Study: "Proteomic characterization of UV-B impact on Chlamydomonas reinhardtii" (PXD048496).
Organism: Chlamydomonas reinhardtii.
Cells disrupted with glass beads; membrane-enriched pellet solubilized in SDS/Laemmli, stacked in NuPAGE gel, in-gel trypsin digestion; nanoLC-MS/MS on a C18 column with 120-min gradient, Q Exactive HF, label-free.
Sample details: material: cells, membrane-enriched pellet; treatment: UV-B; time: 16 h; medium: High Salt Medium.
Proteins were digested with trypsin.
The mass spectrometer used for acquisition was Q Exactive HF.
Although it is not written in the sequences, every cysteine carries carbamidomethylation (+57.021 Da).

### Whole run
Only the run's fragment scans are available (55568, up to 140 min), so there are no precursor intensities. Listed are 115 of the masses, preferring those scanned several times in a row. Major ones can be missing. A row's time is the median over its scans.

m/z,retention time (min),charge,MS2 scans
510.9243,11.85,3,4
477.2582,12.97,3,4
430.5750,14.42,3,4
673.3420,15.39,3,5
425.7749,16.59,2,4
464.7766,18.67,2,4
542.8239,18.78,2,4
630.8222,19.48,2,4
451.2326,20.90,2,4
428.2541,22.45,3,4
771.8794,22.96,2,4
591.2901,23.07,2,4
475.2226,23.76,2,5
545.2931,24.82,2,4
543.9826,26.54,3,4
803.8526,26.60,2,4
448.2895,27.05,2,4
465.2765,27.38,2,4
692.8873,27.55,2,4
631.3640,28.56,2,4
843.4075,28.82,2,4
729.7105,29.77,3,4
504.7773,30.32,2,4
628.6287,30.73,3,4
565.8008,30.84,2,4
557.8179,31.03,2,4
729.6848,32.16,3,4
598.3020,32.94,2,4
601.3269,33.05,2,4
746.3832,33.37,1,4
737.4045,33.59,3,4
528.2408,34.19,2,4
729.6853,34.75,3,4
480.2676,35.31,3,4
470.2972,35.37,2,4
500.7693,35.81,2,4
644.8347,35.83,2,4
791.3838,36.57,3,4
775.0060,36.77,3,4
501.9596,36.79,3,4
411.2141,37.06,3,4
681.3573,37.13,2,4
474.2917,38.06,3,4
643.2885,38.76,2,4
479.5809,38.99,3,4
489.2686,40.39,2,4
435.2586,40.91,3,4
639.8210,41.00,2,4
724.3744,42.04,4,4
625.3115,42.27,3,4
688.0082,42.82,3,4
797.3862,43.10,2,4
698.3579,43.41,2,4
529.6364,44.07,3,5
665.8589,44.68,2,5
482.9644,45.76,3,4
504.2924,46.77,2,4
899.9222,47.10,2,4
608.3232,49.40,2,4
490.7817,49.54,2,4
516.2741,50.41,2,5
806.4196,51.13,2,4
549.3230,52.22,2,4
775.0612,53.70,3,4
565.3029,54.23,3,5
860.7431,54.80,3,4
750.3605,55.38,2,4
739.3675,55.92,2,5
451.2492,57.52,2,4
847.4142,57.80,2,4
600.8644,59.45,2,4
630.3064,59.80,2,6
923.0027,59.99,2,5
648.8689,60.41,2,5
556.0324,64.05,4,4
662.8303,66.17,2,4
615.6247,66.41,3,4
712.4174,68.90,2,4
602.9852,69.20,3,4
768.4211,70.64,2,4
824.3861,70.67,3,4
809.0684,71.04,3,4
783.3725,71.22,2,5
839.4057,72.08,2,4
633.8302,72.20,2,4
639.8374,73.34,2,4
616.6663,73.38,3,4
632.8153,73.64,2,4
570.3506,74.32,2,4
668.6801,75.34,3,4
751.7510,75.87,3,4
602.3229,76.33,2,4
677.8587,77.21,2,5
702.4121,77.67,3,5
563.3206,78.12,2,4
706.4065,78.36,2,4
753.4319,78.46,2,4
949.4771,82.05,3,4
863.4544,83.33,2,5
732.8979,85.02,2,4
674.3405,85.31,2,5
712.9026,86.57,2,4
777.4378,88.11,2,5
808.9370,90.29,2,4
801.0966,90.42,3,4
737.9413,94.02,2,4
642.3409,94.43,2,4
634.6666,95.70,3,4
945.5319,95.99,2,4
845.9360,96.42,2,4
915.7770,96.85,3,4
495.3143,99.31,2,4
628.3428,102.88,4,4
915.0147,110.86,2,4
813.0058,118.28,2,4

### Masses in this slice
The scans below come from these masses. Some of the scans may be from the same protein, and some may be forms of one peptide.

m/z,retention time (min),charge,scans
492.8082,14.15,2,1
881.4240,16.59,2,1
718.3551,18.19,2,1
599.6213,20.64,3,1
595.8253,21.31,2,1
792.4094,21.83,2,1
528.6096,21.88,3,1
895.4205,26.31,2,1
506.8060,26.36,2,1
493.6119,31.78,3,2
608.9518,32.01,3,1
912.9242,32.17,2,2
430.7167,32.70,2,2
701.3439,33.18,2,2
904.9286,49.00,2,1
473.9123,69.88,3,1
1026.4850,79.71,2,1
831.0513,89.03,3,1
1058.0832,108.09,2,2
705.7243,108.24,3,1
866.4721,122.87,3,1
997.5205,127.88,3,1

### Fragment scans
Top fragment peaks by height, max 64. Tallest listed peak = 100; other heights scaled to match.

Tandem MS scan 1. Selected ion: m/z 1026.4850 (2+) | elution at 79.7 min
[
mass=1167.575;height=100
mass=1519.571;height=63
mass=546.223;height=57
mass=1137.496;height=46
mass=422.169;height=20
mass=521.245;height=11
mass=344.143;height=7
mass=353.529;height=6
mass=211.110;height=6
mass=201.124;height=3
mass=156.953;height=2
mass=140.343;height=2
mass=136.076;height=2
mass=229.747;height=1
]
Leading candidate: VEDAENNLYAAIDLVCDK (confidence 60%)
Source protein: Sigma 54 modulation/S30EA ribosomal protein C-terminal domain-containing protein (CHLRE_05g237450v5, A0A2K3DSW0), if the peptide is right
Assignments:
- 136.076: imm. Y
- 201.124: a(2)
- 211.110: b(2)-H2O
- 344.143: b(3)
- 422.169: y(3)
- 521.245: y(4)
- 1167.575: y(10)

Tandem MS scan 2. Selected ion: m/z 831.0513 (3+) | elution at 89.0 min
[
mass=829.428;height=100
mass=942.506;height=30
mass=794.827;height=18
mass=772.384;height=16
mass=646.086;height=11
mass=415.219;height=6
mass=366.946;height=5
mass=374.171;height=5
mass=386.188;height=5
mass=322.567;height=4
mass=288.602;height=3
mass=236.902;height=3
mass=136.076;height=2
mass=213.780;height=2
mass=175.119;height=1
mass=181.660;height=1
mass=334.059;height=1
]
Leading candidate: no peptide assigned

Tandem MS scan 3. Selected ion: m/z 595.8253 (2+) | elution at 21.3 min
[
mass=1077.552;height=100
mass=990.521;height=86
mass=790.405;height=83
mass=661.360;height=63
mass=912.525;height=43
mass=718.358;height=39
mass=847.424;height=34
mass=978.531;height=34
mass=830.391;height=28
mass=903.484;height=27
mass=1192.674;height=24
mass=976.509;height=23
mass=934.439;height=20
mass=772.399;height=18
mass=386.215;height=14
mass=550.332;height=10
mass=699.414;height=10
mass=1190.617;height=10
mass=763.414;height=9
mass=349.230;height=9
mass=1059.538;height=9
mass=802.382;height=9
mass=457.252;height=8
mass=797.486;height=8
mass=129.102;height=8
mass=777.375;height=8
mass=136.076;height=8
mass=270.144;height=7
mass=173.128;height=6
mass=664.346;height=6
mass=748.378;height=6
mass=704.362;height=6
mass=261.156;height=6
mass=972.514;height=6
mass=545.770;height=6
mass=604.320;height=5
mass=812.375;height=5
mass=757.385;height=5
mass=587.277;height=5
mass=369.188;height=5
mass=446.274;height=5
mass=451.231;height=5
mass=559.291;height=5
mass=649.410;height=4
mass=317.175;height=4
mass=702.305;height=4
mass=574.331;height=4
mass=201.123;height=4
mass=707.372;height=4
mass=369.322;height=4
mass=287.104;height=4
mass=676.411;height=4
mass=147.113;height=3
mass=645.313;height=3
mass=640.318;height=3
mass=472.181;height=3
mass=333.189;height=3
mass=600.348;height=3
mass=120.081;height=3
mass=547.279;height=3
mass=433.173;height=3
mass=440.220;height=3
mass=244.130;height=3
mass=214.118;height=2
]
Leading candidate: ISSLESQLASR (confidence 99%)
Source protein: cysteine-S-conjugate beta-lyase (CHLRE_16g669550v5, A0A2K3CUB3)
Assignments:
- 173.128: a(2)
- 201.123: b(2)
- 270.144: b(3)-H2O
- 333.189: y(3)
- 446.274: y(4)
- 574.331: y(5)
- 661.360: y(6)
- 772.399: y(7)-H2O
- 790.405: y(7)
- 903.484: y(8)
- 972.514: y(9)-H2O
- 990.521: y(9)
- 1059.538: y(10)-H2O
- 1077.552: y(10)

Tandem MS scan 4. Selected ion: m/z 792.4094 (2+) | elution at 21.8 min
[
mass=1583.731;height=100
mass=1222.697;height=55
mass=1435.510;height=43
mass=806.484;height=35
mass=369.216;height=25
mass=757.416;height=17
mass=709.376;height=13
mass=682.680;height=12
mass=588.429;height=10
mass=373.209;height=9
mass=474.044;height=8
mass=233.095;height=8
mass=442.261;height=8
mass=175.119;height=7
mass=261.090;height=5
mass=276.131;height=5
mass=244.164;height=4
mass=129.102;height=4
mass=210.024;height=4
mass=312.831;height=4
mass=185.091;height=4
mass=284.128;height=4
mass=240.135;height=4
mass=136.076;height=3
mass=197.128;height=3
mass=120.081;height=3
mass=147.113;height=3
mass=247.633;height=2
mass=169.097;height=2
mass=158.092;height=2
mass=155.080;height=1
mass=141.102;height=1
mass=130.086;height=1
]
Leading candidate: EMTTDTVQIVYKR (confidence 90%)
Source protein: Sigma 54 modulation/S30EA ribosomal protein C-terminal domain-containing protein (CHLRE_05g237450v5, A0A2K3DSW0)
Assignments:
- 136.076: imm. Y
- 158.092: y(1)-NH3
- 175.119: y(1)
- 233.095: a(2)
- 261.090: b(2)
- 806.484: y(6)
- 1222.697: y(10)

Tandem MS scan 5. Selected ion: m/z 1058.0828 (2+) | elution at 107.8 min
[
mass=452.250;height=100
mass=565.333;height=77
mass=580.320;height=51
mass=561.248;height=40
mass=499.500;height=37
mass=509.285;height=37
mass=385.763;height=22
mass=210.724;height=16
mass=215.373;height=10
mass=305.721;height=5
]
Leading candidate: [Gln->pyro-Glu]-QGLIGIVLAQSPEFVAPHGAK (confidence 60%)
Source protein: cysteine-S-conjugate beta-lyase (CHLRE_16g669550v5, A0A2K3CUB3), if the peptide is right
Assignments:
- 452.250: b(5)
- 509.285: y(5)
- 565.333: b(6)
- 580.320: y(6)

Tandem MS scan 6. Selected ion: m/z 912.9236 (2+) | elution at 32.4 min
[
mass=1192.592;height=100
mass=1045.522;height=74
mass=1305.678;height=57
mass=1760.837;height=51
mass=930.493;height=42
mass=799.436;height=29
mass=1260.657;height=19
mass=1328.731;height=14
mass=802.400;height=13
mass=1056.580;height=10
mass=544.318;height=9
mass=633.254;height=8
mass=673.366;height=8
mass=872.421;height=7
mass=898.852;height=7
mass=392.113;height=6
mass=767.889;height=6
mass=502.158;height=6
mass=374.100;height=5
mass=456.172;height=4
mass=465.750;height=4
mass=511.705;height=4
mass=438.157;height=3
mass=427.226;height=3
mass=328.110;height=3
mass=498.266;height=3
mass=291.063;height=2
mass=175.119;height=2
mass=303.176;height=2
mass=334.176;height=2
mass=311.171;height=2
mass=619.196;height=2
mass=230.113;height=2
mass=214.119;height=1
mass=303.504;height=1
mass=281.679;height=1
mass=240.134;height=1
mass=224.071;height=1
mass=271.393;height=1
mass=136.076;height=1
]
Leading candidate: [Formyl]-M[Oxidation]DTQLFDKEEQLQR (confidence 90%)
Source protein: Sigma 54 modulation/S30EA ribosomal protein C-terminal domain-containing protein (CHLRE_05g237450v5, A0A2K3DSW0)
Assignments:
- 175.119: y(1)
- 230.113: int TQ
- 291.063: b(2)
- 303.176: y(2)
- 328.110: b(3)-CH4SO
- 374.100: b(3)-H2O
- 392.113: b(3)
- 456.172: b(4)-CH4SO
- 465.750: y(7) 2+
- 502.158: b(4)-H2O
- 544.318: y(4)
- 633.254: b(5)
- 673.366: y(5)
- 767.889: y(12) 2+
- 802.400: y(6)
- 930.493: y(7)
- 1045.522: y(8)
- 1192.592: y(9)
- 1305.678: y(10)

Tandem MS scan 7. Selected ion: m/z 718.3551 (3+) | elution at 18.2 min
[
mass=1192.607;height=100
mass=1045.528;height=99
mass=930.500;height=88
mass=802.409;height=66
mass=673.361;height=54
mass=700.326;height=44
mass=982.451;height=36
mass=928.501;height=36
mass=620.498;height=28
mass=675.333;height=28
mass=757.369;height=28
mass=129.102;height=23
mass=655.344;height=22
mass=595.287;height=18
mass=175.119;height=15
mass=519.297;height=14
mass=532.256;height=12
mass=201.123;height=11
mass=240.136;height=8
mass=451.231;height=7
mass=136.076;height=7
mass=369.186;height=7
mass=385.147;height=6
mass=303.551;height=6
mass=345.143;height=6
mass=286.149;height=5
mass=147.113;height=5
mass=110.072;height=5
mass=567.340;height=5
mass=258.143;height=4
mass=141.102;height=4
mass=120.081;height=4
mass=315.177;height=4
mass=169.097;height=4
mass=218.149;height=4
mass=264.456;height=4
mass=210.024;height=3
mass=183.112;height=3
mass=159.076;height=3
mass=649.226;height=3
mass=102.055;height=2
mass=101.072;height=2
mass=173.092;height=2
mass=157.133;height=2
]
Relative to scan 6, the neutral mass is about 328.21 Da heavier. The peaks in common include scan 6's y(1), y(5), y(6), y(7), y(8) and y(9).
Leading candidate: EVKM[Oxidation]DTQLFDKEEQLQR (confidence 90%)
Source protein: Sigma 54 modulation/S30EA ribosomal protein C-terminal domain-containing protein (CHLRE_05g237450v5, A0A2K3DSW0)
Assignments:
- 101.072: imm. Q
- 102.055: a(1)
- 120.081: imm. F
- 175.119: y(1)
- 201.123: a(2)
- 240.136: int KE-H2O
- 258.143: int KE
- 286.149: y(2)-NH3
- 345.143: int DTQ
- 655.344: y(5)-H2O
- 673.361: y(5)
- 802.409: y(6)
- 930.500: y(7)
- 1045.528: y(8)
- 1192.607: y(9)

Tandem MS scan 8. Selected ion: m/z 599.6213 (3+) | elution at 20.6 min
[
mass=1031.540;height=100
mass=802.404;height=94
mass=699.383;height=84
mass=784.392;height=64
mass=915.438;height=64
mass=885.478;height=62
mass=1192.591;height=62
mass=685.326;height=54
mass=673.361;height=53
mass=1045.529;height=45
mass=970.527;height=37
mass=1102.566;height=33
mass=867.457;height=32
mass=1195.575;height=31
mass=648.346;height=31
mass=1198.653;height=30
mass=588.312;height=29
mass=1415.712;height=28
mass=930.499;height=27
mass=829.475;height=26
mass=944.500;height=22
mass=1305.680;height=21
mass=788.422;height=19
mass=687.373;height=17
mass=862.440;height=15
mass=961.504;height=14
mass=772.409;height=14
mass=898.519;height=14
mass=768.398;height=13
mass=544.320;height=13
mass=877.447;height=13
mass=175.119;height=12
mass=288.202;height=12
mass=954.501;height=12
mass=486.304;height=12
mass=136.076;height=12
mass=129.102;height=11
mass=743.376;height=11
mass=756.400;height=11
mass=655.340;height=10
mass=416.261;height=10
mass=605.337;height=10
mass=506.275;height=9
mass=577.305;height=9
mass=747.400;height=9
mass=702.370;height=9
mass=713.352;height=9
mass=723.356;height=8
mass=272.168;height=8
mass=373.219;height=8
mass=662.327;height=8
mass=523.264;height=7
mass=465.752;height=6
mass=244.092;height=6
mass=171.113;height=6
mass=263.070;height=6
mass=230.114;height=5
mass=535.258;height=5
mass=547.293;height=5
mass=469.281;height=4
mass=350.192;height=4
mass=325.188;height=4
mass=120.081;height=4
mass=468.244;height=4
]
Relative to scan 6, this peptide measures about 27.99 Da lighter. Recurring here: scan 6's y(4), y(5), y(6), y(7), y(7) 2+, y(8), y(9) and y(10). Shifted by that mass: scan 6's b(2) to 263.070.
Leading candidate: M[Oxidation]DTQLFDKEEQLQR (confidence 99%)
Source protein: Sigma 54 modulation/S30EA ribosomal protein C-terminal domain-containing protein (CHLRE_05g237450v5, A0A2K3DSW0)
Assignments:
- 120.081: imm. F
- 175.119: y(1)
- 263.070: b(2)
- 416.261: y(3)
- 465.752: y(7) 2+
- 523.264: y(8) 2+
- 544.320: y(4)
- 673.361: y(5)
- 784.392: y(6)-H2O
- 802.404: y(6)
- 930.499: y(7)
- 1045.529: y(8)
- 1192.591: y(9)
- 1305.680: y(10)
- 1415.712: y(11)-H2O
Likely interfering peptide: DGYDVAAPYAR (2+, m/z 599.28): y(4) 506.275, y(5) 577.305, y(6) 648.346, y(8) 862.440

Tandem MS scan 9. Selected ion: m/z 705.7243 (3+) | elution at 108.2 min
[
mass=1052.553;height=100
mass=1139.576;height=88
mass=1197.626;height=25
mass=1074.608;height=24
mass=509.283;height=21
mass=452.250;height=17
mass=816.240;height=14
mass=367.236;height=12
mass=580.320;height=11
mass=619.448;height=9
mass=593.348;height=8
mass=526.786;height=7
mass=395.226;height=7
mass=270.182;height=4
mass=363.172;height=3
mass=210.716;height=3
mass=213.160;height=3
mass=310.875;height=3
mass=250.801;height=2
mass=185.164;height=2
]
Leading candidate: [Gln->pyro-Glu]-QGLIGIVLAQSPEFVAPHGAK (confidence 90%)
Source protein: cysteine-S-conjugate beta-lyase (CHLRE_16g669550v5, A0A2K3CUB3)
Assignments:
- 185.164: int IV-CO
- 213.160: int IV
- 270.182: int GIV
- 367.236: a(4)
- 395.226: b(4)
- 452.250: b(5)
- 509.283: y(5)
- 580.320: y(6)
- 1052.553: y(10)
- 1139.576: y(11)

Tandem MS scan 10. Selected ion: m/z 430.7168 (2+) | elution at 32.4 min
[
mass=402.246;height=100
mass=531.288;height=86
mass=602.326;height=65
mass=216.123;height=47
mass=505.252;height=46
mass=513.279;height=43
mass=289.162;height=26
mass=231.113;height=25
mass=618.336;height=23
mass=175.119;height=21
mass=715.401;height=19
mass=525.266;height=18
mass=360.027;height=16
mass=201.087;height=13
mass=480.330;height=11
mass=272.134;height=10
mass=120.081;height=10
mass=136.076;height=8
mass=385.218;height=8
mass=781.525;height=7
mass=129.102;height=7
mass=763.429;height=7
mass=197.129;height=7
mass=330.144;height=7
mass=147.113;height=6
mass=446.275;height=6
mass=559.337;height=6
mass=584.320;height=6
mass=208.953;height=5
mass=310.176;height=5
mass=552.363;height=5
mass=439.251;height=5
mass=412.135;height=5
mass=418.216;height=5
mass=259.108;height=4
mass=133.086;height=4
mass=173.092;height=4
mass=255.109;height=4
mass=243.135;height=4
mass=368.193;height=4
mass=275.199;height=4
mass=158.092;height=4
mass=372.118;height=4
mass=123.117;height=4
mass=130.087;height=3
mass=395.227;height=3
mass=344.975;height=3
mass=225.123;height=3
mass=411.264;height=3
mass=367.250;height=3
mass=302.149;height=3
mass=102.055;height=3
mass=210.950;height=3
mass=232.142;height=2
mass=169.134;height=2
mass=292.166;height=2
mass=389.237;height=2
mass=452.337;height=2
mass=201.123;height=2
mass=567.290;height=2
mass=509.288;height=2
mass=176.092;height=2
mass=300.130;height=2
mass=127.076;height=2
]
Leading candidate: [Gln->pyro-Glu]-QFAELNR (confidence 99%)
Source protein: Sigma 54 modulation/S30EA ribosomal protein C-terminal domain-containing protein (CHLRE_05g237450v5, A0A2K3DSW0)
Assignments:
- 102.055: imm. E
- 120.081: imm. F
- 158.092: y(1)-NH3
- 173.092: int AE-CO
- 175.119: y(1)
- 201.087: int AE
- 225.123: int EL-H2O
- 231.113: a(2)
- 243.135: int EL
- 259.108: b(2)
- 272.134: y(2)-NH3
- 289.162: y(2)
- 302.149: a(3)
- 330.144: b(3)
- 385.218: y(3)-NH3
- 402.246: y(3)
- 513.279: y(4)-H2O
- 531.288: y(4)
- 584.320: y(5)-H2O
- 602.326: y(5)

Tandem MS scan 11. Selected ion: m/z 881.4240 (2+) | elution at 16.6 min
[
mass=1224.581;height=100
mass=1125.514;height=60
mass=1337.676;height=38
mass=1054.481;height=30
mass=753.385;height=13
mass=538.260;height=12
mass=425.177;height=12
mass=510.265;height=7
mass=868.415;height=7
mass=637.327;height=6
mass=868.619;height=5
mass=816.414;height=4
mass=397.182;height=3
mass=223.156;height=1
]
Leading candidate: TGEHIVAGEDIYGGTSR (confidence 90%)
Source protein: cysteine-S-conjugate beta-lyase (CHLRE_16g669550v5, A0A2K3CUB3)
Assignments:
- 397.182: a(4)
- 425.177: b(4)
- 510.265: a(5)
- 538.260: b(5)
- 637.327: b(6)
- 753.385: y(7)
- 868.415: y(8)
- 1054.481: y(10)
- 1125.514: y(11)
- 1224.581: y(12)
- 1337.676: y(13)

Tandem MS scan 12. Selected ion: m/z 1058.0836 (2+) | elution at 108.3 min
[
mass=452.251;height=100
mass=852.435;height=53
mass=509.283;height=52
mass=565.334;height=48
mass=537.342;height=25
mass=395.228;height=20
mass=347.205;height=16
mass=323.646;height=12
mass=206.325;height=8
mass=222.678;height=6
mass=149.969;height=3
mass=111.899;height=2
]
The same neutral mass as scan 9, in a different charge state and at about the same time. Shared peaks include scan 9's b(4), b(5) and y(5).
Leading candidate: [Gln->pyro-Glu]-QGLIGIVLAQSPEFVAPHGAK (confidence 60%)
Source protein: cysteine-S-conjugate beta-lyase (CHLRE_16g669550v5, A0A2K3CUB3), if the peptide is right
Assignments:
- 395.228: b(4)
- 452.251: b(5)
- 509.283: y(5)
- 537.342: a(6)
- 565.334: b(6)

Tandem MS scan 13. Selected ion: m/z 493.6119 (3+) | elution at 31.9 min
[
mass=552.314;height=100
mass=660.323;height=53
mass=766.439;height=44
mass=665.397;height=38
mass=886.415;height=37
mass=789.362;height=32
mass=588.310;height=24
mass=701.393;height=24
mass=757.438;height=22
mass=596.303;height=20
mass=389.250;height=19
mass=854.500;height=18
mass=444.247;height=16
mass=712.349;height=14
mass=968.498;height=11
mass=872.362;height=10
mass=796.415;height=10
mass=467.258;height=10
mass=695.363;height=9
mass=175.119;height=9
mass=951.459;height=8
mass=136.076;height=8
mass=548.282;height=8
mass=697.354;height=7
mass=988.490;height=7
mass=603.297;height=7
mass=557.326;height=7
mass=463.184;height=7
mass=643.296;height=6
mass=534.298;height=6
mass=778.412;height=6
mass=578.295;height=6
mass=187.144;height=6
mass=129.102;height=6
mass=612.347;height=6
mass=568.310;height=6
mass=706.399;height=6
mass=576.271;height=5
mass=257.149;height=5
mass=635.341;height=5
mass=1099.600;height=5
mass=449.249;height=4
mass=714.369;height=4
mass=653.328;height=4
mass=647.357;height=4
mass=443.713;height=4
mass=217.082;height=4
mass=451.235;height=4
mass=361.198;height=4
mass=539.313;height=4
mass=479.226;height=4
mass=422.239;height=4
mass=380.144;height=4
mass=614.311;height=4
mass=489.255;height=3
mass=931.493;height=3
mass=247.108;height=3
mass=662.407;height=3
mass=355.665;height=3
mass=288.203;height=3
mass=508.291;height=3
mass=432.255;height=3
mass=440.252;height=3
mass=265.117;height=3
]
Leading candidate: EQKVEVTIYTLR (confidence 99%)
Source protein: Sigma 54 modulation/S30EA ribosomal protein C-terminal domain-containing protein (CHLRE_05g237450v5, A0A2K3DSW0)
Assignments:
- 136.076: imm. Y
- 175.119: y(1)
- 288.203: y(2)
- 389.250: y(3)
- 467.258: b(4)-H2O
- 534.298: y(4)-H2O
- 552.314: y(4)
- 596.303: b(5)-H2O
- 614.311: b(5)
- 665.397: y(5)
- 766.439: y(6)
- 796.415: b(7)-H2O

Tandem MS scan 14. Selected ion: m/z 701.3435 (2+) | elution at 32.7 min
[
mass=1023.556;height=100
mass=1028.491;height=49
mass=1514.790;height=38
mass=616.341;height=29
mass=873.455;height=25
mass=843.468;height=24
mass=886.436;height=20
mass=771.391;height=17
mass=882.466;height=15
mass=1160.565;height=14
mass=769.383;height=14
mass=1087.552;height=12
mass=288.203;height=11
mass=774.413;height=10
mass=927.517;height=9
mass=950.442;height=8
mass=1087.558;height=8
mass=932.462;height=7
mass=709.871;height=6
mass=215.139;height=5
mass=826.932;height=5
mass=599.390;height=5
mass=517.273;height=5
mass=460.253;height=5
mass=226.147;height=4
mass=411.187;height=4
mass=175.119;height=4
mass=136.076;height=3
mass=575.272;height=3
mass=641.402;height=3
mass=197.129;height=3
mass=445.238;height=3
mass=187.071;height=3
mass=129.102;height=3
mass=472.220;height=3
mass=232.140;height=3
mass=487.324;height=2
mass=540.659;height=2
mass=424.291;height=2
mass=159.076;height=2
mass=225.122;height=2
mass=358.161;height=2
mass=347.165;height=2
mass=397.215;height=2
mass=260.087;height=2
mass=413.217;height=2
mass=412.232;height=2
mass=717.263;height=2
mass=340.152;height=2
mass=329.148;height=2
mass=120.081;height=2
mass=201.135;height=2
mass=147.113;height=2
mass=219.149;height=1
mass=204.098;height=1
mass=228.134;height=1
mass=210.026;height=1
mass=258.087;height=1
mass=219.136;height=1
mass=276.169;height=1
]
Leading candidate: DAQPM[Oxidation]NIVNDLR (confidence 99%)
Source protein: Eukaryotic translation initiation factor 6 (EIF6, A8HUE0)
Assignments:
- 159.076: a(2)
- 175.119: y(1)
- 187.071: b(2)
- 288.203: y(2)
- 517.273: y(4)
- 616.341: y(5)
- 843.468: y(7)
- 1023.556: y(9)-CH4SO
- 1087.558: y(9)

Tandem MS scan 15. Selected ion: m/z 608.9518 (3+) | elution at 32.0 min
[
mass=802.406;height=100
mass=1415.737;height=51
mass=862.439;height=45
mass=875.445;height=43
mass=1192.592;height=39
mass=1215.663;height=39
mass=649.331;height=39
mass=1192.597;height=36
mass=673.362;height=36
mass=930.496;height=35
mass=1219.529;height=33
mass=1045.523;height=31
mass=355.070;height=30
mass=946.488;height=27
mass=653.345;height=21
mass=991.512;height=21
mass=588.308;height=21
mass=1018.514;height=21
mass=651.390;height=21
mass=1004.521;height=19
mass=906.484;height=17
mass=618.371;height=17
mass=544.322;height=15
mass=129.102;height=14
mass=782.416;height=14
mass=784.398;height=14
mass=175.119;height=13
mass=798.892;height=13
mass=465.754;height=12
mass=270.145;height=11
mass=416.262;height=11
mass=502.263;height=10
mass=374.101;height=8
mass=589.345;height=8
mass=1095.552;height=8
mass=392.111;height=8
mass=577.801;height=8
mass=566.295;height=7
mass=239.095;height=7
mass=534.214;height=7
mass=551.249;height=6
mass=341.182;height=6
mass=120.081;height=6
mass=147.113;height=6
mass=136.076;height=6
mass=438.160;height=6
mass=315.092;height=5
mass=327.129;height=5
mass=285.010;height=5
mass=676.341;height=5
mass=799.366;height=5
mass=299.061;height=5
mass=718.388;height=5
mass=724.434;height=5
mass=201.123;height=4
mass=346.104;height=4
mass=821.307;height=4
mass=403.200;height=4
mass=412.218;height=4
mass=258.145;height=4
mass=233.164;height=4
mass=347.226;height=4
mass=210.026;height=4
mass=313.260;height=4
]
Same neutral mass as scan 6, in a different charge state and at about the same time. The peaks in common include that scan's y(1), y(4), y(5), y(6), y(7), y(7) 2+, y(8) and y(9).
Leading candidate: [Formyl]-M[Oxidation]DTQLFDKEEQLQR (confidence 85%)
Source protein: Sigma 54 modulation/S30EA ribosomal protein C-terminal domain-containing protein (CHLRE_05g237450v5, A0A2K3DSW0)
Assignments:
- 120.081: imm. F
- 175.119: y(1)
- 374.101: b(3)-H2O
- 392.111: b(3)
- 416.262: y(3)
- 465.754: y(7) 2+
- 544.322: y(4)
- 653.345: y(10) 2+
- 673.362: y(5)
- 784.398: y(6)-H2O
- 802.406: y(6)
- 930.496: y(7)
- 1045.523: y(8)
- 1192.597: y(9)
- 1415.737: y(11)-H2O

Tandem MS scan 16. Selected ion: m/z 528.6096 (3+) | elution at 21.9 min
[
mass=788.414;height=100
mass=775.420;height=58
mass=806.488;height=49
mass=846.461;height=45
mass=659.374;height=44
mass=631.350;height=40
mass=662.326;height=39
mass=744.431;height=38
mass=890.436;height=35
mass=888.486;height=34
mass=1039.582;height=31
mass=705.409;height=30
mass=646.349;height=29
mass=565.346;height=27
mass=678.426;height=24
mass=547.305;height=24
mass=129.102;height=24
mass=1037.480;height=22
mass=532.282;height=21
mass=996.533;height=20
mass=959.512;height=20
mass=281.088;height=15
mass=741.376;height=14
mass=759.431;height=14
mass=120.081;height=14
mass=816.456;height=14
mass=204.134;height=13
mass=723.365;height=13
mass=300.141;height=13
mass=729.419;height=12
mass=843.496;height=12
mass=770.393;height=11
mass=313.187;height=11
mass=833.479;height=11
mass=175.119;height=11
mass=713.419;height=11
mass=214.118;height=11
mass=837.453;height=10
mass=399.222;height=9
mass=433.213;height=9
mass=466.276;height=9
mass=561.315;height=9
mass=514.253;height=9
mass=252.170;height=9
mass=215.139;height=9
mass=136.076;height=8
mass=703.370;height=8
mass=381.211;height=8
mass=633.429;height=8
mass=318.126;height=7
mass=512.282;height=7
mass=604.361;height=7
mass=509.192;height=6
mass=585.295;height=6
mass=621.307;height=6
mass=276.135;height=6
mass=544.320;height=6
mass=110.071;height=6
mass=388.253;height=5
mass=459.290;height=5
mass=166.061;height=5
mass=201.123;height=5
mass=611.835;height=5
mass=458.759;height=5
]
Leading candidate: EMTTDTVQIVYKR (confidence 90%)
Source protein: Sigma 54 modulation/S30EA ribosomal protein C-terminal domain-containing protein (CHLRE_05g237450v5, A0A2K3DSW0)
Assignments:
- 136.076: imm. Y
- 175.119: y(1)
- 466.276: y(3)
- 561.315: y(9) 2+
- 565.346: y(4)
- 611.835: y(10) 2+
- 678.426: y(5)
- 806.488: y(6)

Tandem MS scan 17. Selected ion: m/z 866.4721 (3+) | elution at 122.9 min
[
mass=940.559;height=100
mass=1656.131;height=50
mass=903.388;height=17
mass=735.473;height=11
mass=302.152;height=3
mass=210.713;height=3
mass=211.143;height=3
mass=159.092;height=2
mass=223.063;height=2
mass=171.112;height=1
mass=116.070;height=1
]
Leading candidate: TSIEDLDELSSLLQIPLVAGTINR (confidence 60%)
Source protein: Eukaryotic translation initiation factor 6 (EIF6, A8HUE0), if the peptide is right
Assignments:
- 171.112: int VA
- 211.143: int IP
- 903.388: b(8)
- 940.559: y(9)

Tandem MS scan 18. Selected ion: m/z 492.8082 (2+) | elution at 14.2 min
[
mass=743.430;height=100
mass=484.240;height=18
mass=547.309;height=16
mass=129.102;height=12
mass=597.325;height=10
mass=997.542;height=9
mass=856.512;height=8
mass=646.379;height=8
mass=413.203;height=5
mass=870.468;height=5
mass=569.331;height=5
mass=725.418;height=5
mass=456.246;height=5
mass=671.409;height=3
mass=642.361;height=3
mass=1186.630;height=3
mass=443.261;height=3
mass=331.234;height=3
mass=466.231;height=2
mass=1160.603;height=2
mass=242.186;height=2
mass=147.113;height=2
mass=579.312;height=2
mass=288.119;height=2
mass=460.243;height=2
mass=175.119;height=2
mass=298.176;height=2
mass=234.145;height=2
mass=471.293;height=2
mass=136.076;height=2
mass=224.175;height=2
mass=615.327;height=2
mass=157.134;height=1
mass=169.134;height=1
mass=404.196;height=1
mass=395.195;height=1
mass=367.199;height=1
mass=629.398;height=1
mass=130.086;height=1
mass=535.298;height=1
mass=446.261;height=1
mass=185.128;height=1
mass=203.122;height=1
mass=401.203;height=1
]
Leading candidate: KLPVTDAIK (confidence 99%)
Source protein: Sigma 54 modulation/S30EA ribosomal protein C-terminal domain-containing protein (CHLRE_05g237450v5, A0A2K3DSW0)
Assignments:
- 129.102: y(1)-H2O
- 130.086: y(1)-NH3
- 147.113: y(1)
- 157.134: int AI-CO
- 185.128: int AI
- 224.175: b(2)-H2O
- 242.186: b(2)
- 288.119: int TDA
- 298.176: int PVT
- 331.234: y(3)
- 401.203: int TDAI
- 413.203: int PVTD
- 446.261: y(4)
- 484.240: int PVTDA
- 547.309: y(5)
- 597.325: int PVTDAI
- 646.379: y(6)
- 725.418: b(7)
- 743.430: y(7)
- 856.512: y(8)

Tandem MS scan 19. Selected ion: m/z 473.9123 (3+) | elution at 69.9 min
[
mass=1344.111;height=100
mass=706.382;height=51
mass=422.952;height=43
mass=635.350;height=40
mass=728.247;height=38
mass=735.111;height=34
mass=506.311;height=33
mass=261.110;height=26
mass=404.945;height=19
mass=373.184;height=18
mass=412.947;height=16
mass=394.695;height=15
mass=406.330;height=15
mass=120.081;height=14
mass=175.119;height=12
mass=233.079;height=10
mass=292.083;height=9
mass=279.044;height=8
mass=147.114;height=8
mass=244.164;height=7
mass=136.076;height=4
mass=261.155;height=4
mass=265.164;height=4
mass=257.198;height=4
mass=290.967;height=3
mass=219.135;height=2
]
Leading candidate: SADNAAALAEFLAR (confidence 90%)
Source protein: cysteine-S-conjugate beta-lyase (CHLRE_16g669550v5, A0A2K3CUB3)
Assignments:
- 120.081: imm. F
- 175.119: y(1)
- 506.311: y(4)
- 635.350: y(5)
- 706.382: y(6)

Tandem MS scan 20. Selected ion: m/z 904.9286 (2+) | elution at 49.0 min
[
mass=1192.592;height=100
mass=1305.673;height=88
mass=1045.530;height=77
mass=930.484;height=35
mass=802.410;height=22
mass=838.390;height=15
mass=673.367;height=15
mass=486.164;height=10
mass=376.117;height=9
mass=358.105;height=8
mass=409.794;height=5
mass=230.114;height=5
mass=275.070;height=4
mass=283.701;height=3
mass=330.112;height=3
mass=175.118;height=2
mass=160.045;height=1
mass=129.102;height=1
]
Against scan 6, the neutral mass is about 15.99 Da lighter. The peaks in common include scan 6's y(1), y(5), y(6), y(7), y(8), y(9) and y(10). Shifted by that mass: scan 6's b(2) to 275.070, b(3) to 376.117.
Leading candidate: [Formyl]-MDTQLFDKEEQLQR (confidence 90%)
Source protein: Sigma 54 modulation/S30EA ribosomal protein C-terminal domain-containing protein (CHLRE_05g237450v5, A0A2K3DSW0)
Assignments:
- 160.045: b(1)
- 175.118: y(1)
- 230.114: int TQ
- 275.070: b(2)
- 358.105: b(3)-H2O
- 376.117: b(3)
- 486.164: b(4)-H2O
- 673.367: y(5)
- 802.410: y(6)
- 930.484: y(7)
- 1045.530: y(8)
- 1192.592: y(9)
- 1305.673: y(10)

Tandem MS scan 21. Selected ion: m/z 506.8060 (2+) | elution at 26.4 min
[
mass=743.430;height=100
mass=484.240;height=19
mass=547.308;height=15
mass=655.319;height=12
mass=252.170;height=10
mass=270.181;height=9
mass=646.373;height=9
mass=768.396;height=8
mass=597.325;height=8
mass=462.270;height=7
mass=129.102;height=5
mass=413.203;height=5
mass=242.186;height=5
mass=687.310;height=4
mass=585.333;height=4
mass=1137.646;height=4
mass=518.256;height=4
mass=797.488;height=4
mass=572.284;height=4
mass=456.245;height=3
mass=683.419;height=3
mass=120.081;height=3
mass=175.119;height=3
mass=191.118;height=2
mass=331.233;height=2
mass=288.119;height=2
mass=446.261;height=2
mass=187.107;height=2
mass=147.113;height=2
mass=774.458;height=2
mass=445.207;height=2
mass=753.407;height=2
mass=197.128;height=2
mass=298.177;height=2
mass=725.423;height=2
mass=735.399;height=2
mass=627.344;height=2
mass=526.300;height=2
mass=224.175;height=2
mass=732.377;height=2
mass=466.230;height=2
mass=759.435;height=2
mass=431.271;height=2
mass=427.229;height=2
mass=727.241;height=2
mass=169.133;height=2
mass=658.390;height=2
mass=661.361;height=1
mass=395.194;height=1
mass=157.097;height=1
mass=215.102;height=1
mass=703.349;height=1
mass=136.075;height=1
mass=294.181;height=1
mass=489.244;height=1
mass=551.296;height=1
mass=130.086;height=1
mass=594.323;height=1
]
Relative to scan 18, the neutral mass is about 28.00 Da heavier. Shared peaks include that scan's y(1), y(3), y(4), y(5), y(6) and y(7). Shifted by that mass: that scan's b(2) to 270.181, b(7) to 753.407.
Leading candidate: [Formyl]-KLPVTDAIK (confidence 80%) or K[Formyl]LPVTDAIK (confidence 10%)
The site of the modification is ambiguous.
Source protein: Sigma 54 modulation/S30EA ribosomal protein C-terminal domain-containing protein (CHLRE_05g237450v5, A0A2K3DSW0)
Assignments (first sequence):
- 129.102: a(1)
- 130.086: y(1)-NH3
- 147.113: y(1)
- 157.097: b(1)
- 169.133: int PV-CO
- 197.128: int PV
- 242.186: a(2)
- 252.170: b(2)-H2O
- 270.181: b(2)
- 288.119: int TDA
- 298.177: int PVT
- 331.233: y(3)
- 413.203: int PVTD
- 446.261: y(4)
- 484.240: int PVTDA
- 547.308: y(5)
- 597.325: int PVTDAI
- 646.373: y(6)
- 725.423: y(7)-H2O
- 735.399: b(7)-H2O
- 743.430: y(7)
- 753.407: b(7)

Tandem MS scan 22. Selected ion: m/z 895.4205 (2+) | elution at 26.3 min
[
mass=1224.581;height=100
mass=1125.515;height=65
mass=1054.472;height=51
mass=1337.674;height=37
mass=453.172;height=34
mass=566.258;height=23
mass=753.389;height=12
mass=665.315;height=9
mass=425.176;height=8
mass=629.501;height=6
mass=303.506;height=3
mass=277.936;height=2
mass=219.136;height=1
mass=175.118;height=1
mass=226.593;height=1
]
Leading candidate: [Formyl]-TGEHIVAGEDIYGGTSR (confidence 35%)
Source protein: cysteine-S-conjugate beta-lyase (CHLRE_16g669550v5, A0A2K3CUB3), if the peptide is right
Assignments:
- 175.118: y(1)
- 425.176: a(4)
- 453.172: b(4)
- 566.258: b(5)
- 665.315: b(6)
- 753.389: y(7)
- 1054.472: y(10)
- 1125.515: y(11)
- 1224.581: y(12)
- 1337.674: y(13)

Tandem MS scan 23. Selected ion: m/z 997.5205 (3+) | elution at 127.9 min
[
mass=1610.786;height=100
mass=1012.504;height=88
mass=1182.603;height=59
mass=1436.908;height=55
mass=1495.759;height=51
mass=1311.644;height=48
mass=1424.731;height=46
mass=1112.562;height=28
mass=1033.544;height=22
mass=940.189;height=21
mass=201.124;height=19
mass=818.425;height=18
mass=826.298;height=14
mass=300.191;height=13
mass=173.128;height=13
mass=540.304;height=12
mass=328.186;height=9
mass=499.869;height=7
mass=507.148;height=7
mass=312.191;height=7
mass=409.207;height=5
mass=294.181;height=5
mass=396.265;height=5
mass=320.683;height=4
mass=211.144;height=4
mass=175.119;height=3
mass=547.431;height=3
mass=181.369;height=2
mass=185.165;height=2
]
Leading candidate: TVVLDPITVEEAIDALEAVGHSFYVFR (confidence 90%)
Source protein: Sigma 54 modulation/S30EA ribosomal protein C-terminal domain-containing protein (CHLRE_05g237450v5, A0A2K3DSW0)
Assignments:
- 173.128: a(2)
- 175.119: y(1)
- 201.124: b(2)
- 211.144: int PI
- 294.181: int PIT-H2O
- 300.191: b(3)
- 312.191: int PIT
- 328.186: int VLD
- 540.304: int PITVE
- 818.425: y(6)
- 1012.504: y(8)
- 1182.603: y(10)
- 1311.644: y(11)
- 1424.731: y(12)
- 1495.759: y(13)
- 1610.786: y(14)

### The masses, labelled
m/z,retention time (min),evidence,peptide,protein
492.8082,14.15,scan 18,KLPVTDAIK,Sigma 54 modulation/S30EA ribosomal protein C-terminal domain-containing protein (A0A2K3DSW0)
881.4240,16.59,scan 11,TGEHIVAGEDIYGGTSR,cysteine-S-conjugate beta-lyase (A0A2K3CUB3)
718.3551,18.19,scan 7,EVKM[Oxidation]DTQLFDKEEQLQR,Sigma 54 modulation/S30EA ribosomal protein C-terminal domain-containing protein (A0A2K3DSW0)
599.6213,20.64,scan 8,M[Oxidation]DTQLFDKEEQLQR,Sigma 54 modulation/S30EA ribosomal protein C-terminal domain-containing protein (A0A2K3DSW0)
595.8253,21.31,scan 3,ISSLESQLASR,cysteine-S-conjugate beta-lyase (A0A2K3CUB3)
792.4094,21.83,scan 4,EMTTDTVQIVYKR,Sigma 54 modulation/S30EA ribosomal protein C-terminal domain-containing protein (A0A2K3DSW0)
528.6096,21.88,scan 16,EMTTDTVQIVYKR,Sigma 54 modulation/S30EA ribosomal protein C-terminal domain-containing protein (A0A2K3DSW0)
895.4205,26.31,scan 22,[Formyl]-TGEHIVAGEDIYGGTSR (only a guess),"cysteine-S-conjugate beta-lyase (A0A2K3CUB3), if the peptide is right"
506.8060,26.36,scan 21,[Formyl]-KLPVTDAIK (site uncertain),Sigma 54 modulation/S30EA ribosomal protein C-terminal domain-containing protein (A0A2K3DSW0)
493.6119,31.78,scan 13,EQKVEVTIYTLR,Sigma 54 modulation/S30EA ribosomal protein C-terminal domain-containing protein (A0A2K3DSW0)
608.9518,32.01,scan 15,[Formyl]-M[Oxidation]DTQLFDKEEQLQR,Sigma 54 modulation/S30EA ribosomal protein C-terminal domain-containing protein (A0A2K3DSW0)
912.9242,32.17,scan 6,[Formyl]-M[Oxidation]DTQLFDKEEQLQR,Sigma 54 modulation/S30EA ribosomal protein C-terminal domain-containing protein (A0A2K3DSW0)
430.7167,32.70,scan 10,[Gln->pyro-Glu]-QFAELNR,Sigma 54 modulation/S30EA ribosomal protein C-terminal domain-containing protein (A0A2K3DSW0)
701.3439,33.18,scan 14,DAQPM[Oxidation]NIVNDLR,EIF6
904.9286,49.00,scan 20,[Formyl]-MDTQLFDKEEQLQR,Sigma 54 modulation/S30EA ribosomal protein C-terminal domain-containing protein (A0A2K3DSW0)
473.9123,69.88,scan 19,SADNAAALAEFLAR,cysteine-S-conjugate beta-lyase (A0A2K3CUB3)
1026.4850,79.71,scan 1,VEDAENNLYAAIDLVCDK (uncertain),"Sigma 54 modulation/S30EA ribosomal protein C-terminal domain-containing protein (A0A2K3DSW0), if the peptide is right"
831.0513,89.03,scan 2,unknown,-
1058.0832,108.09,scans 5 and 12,[Gln->pyro-Glu]-QGLIGIVLAQSPEFVAPHGAK (uncertain),"cysteine-S-conjugate beta-lyase (A0A2K3CUB3), if the peptide is right"
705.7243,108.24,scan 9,[Gln->pyro-Glu]-QGLIGIVLAQSPEFVAPHGAK,cysteine-S-conjugate beta-lyase (A0A2K3CUB3)
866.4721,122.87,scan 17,TSIEDLDELSSLLQIPLVAGTINR (uncertain),"EIF6, if the peptide is right"
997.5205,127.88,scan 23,TVVLDPITVEEAIDALEAVGHSFYVFR,Sigma 54 modulation/S30EA ribosomal protein C-terminal domain-containing protein (A0A2K3DSW0)

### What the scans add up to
- Scans 3, 9, 11 and 19: 4 peptides of cysteine-S-conjugate beta-lyase (CHLRE_16g669550v5, A0A2K3CUB3). These scans cover residues 36-56, 339-355, 505-518 and 703-713 of its 721 residues. Scans 5, 12 and 22 may belong here too.
- Scans 4, 6, 7, 8, 10, 13, 15, 16, 18, 20, 21 and 23: 7 peptides of Sigma 54 modulation/S30EA ribosomal protein C-terminal domain-containing protein (CHLRE_05g237450v5, A0A2K3DSW0). These scans cover residues 78-86, 125-136, 198-221 and 232-271 of its 285 residues. Scan 1 may belong here too.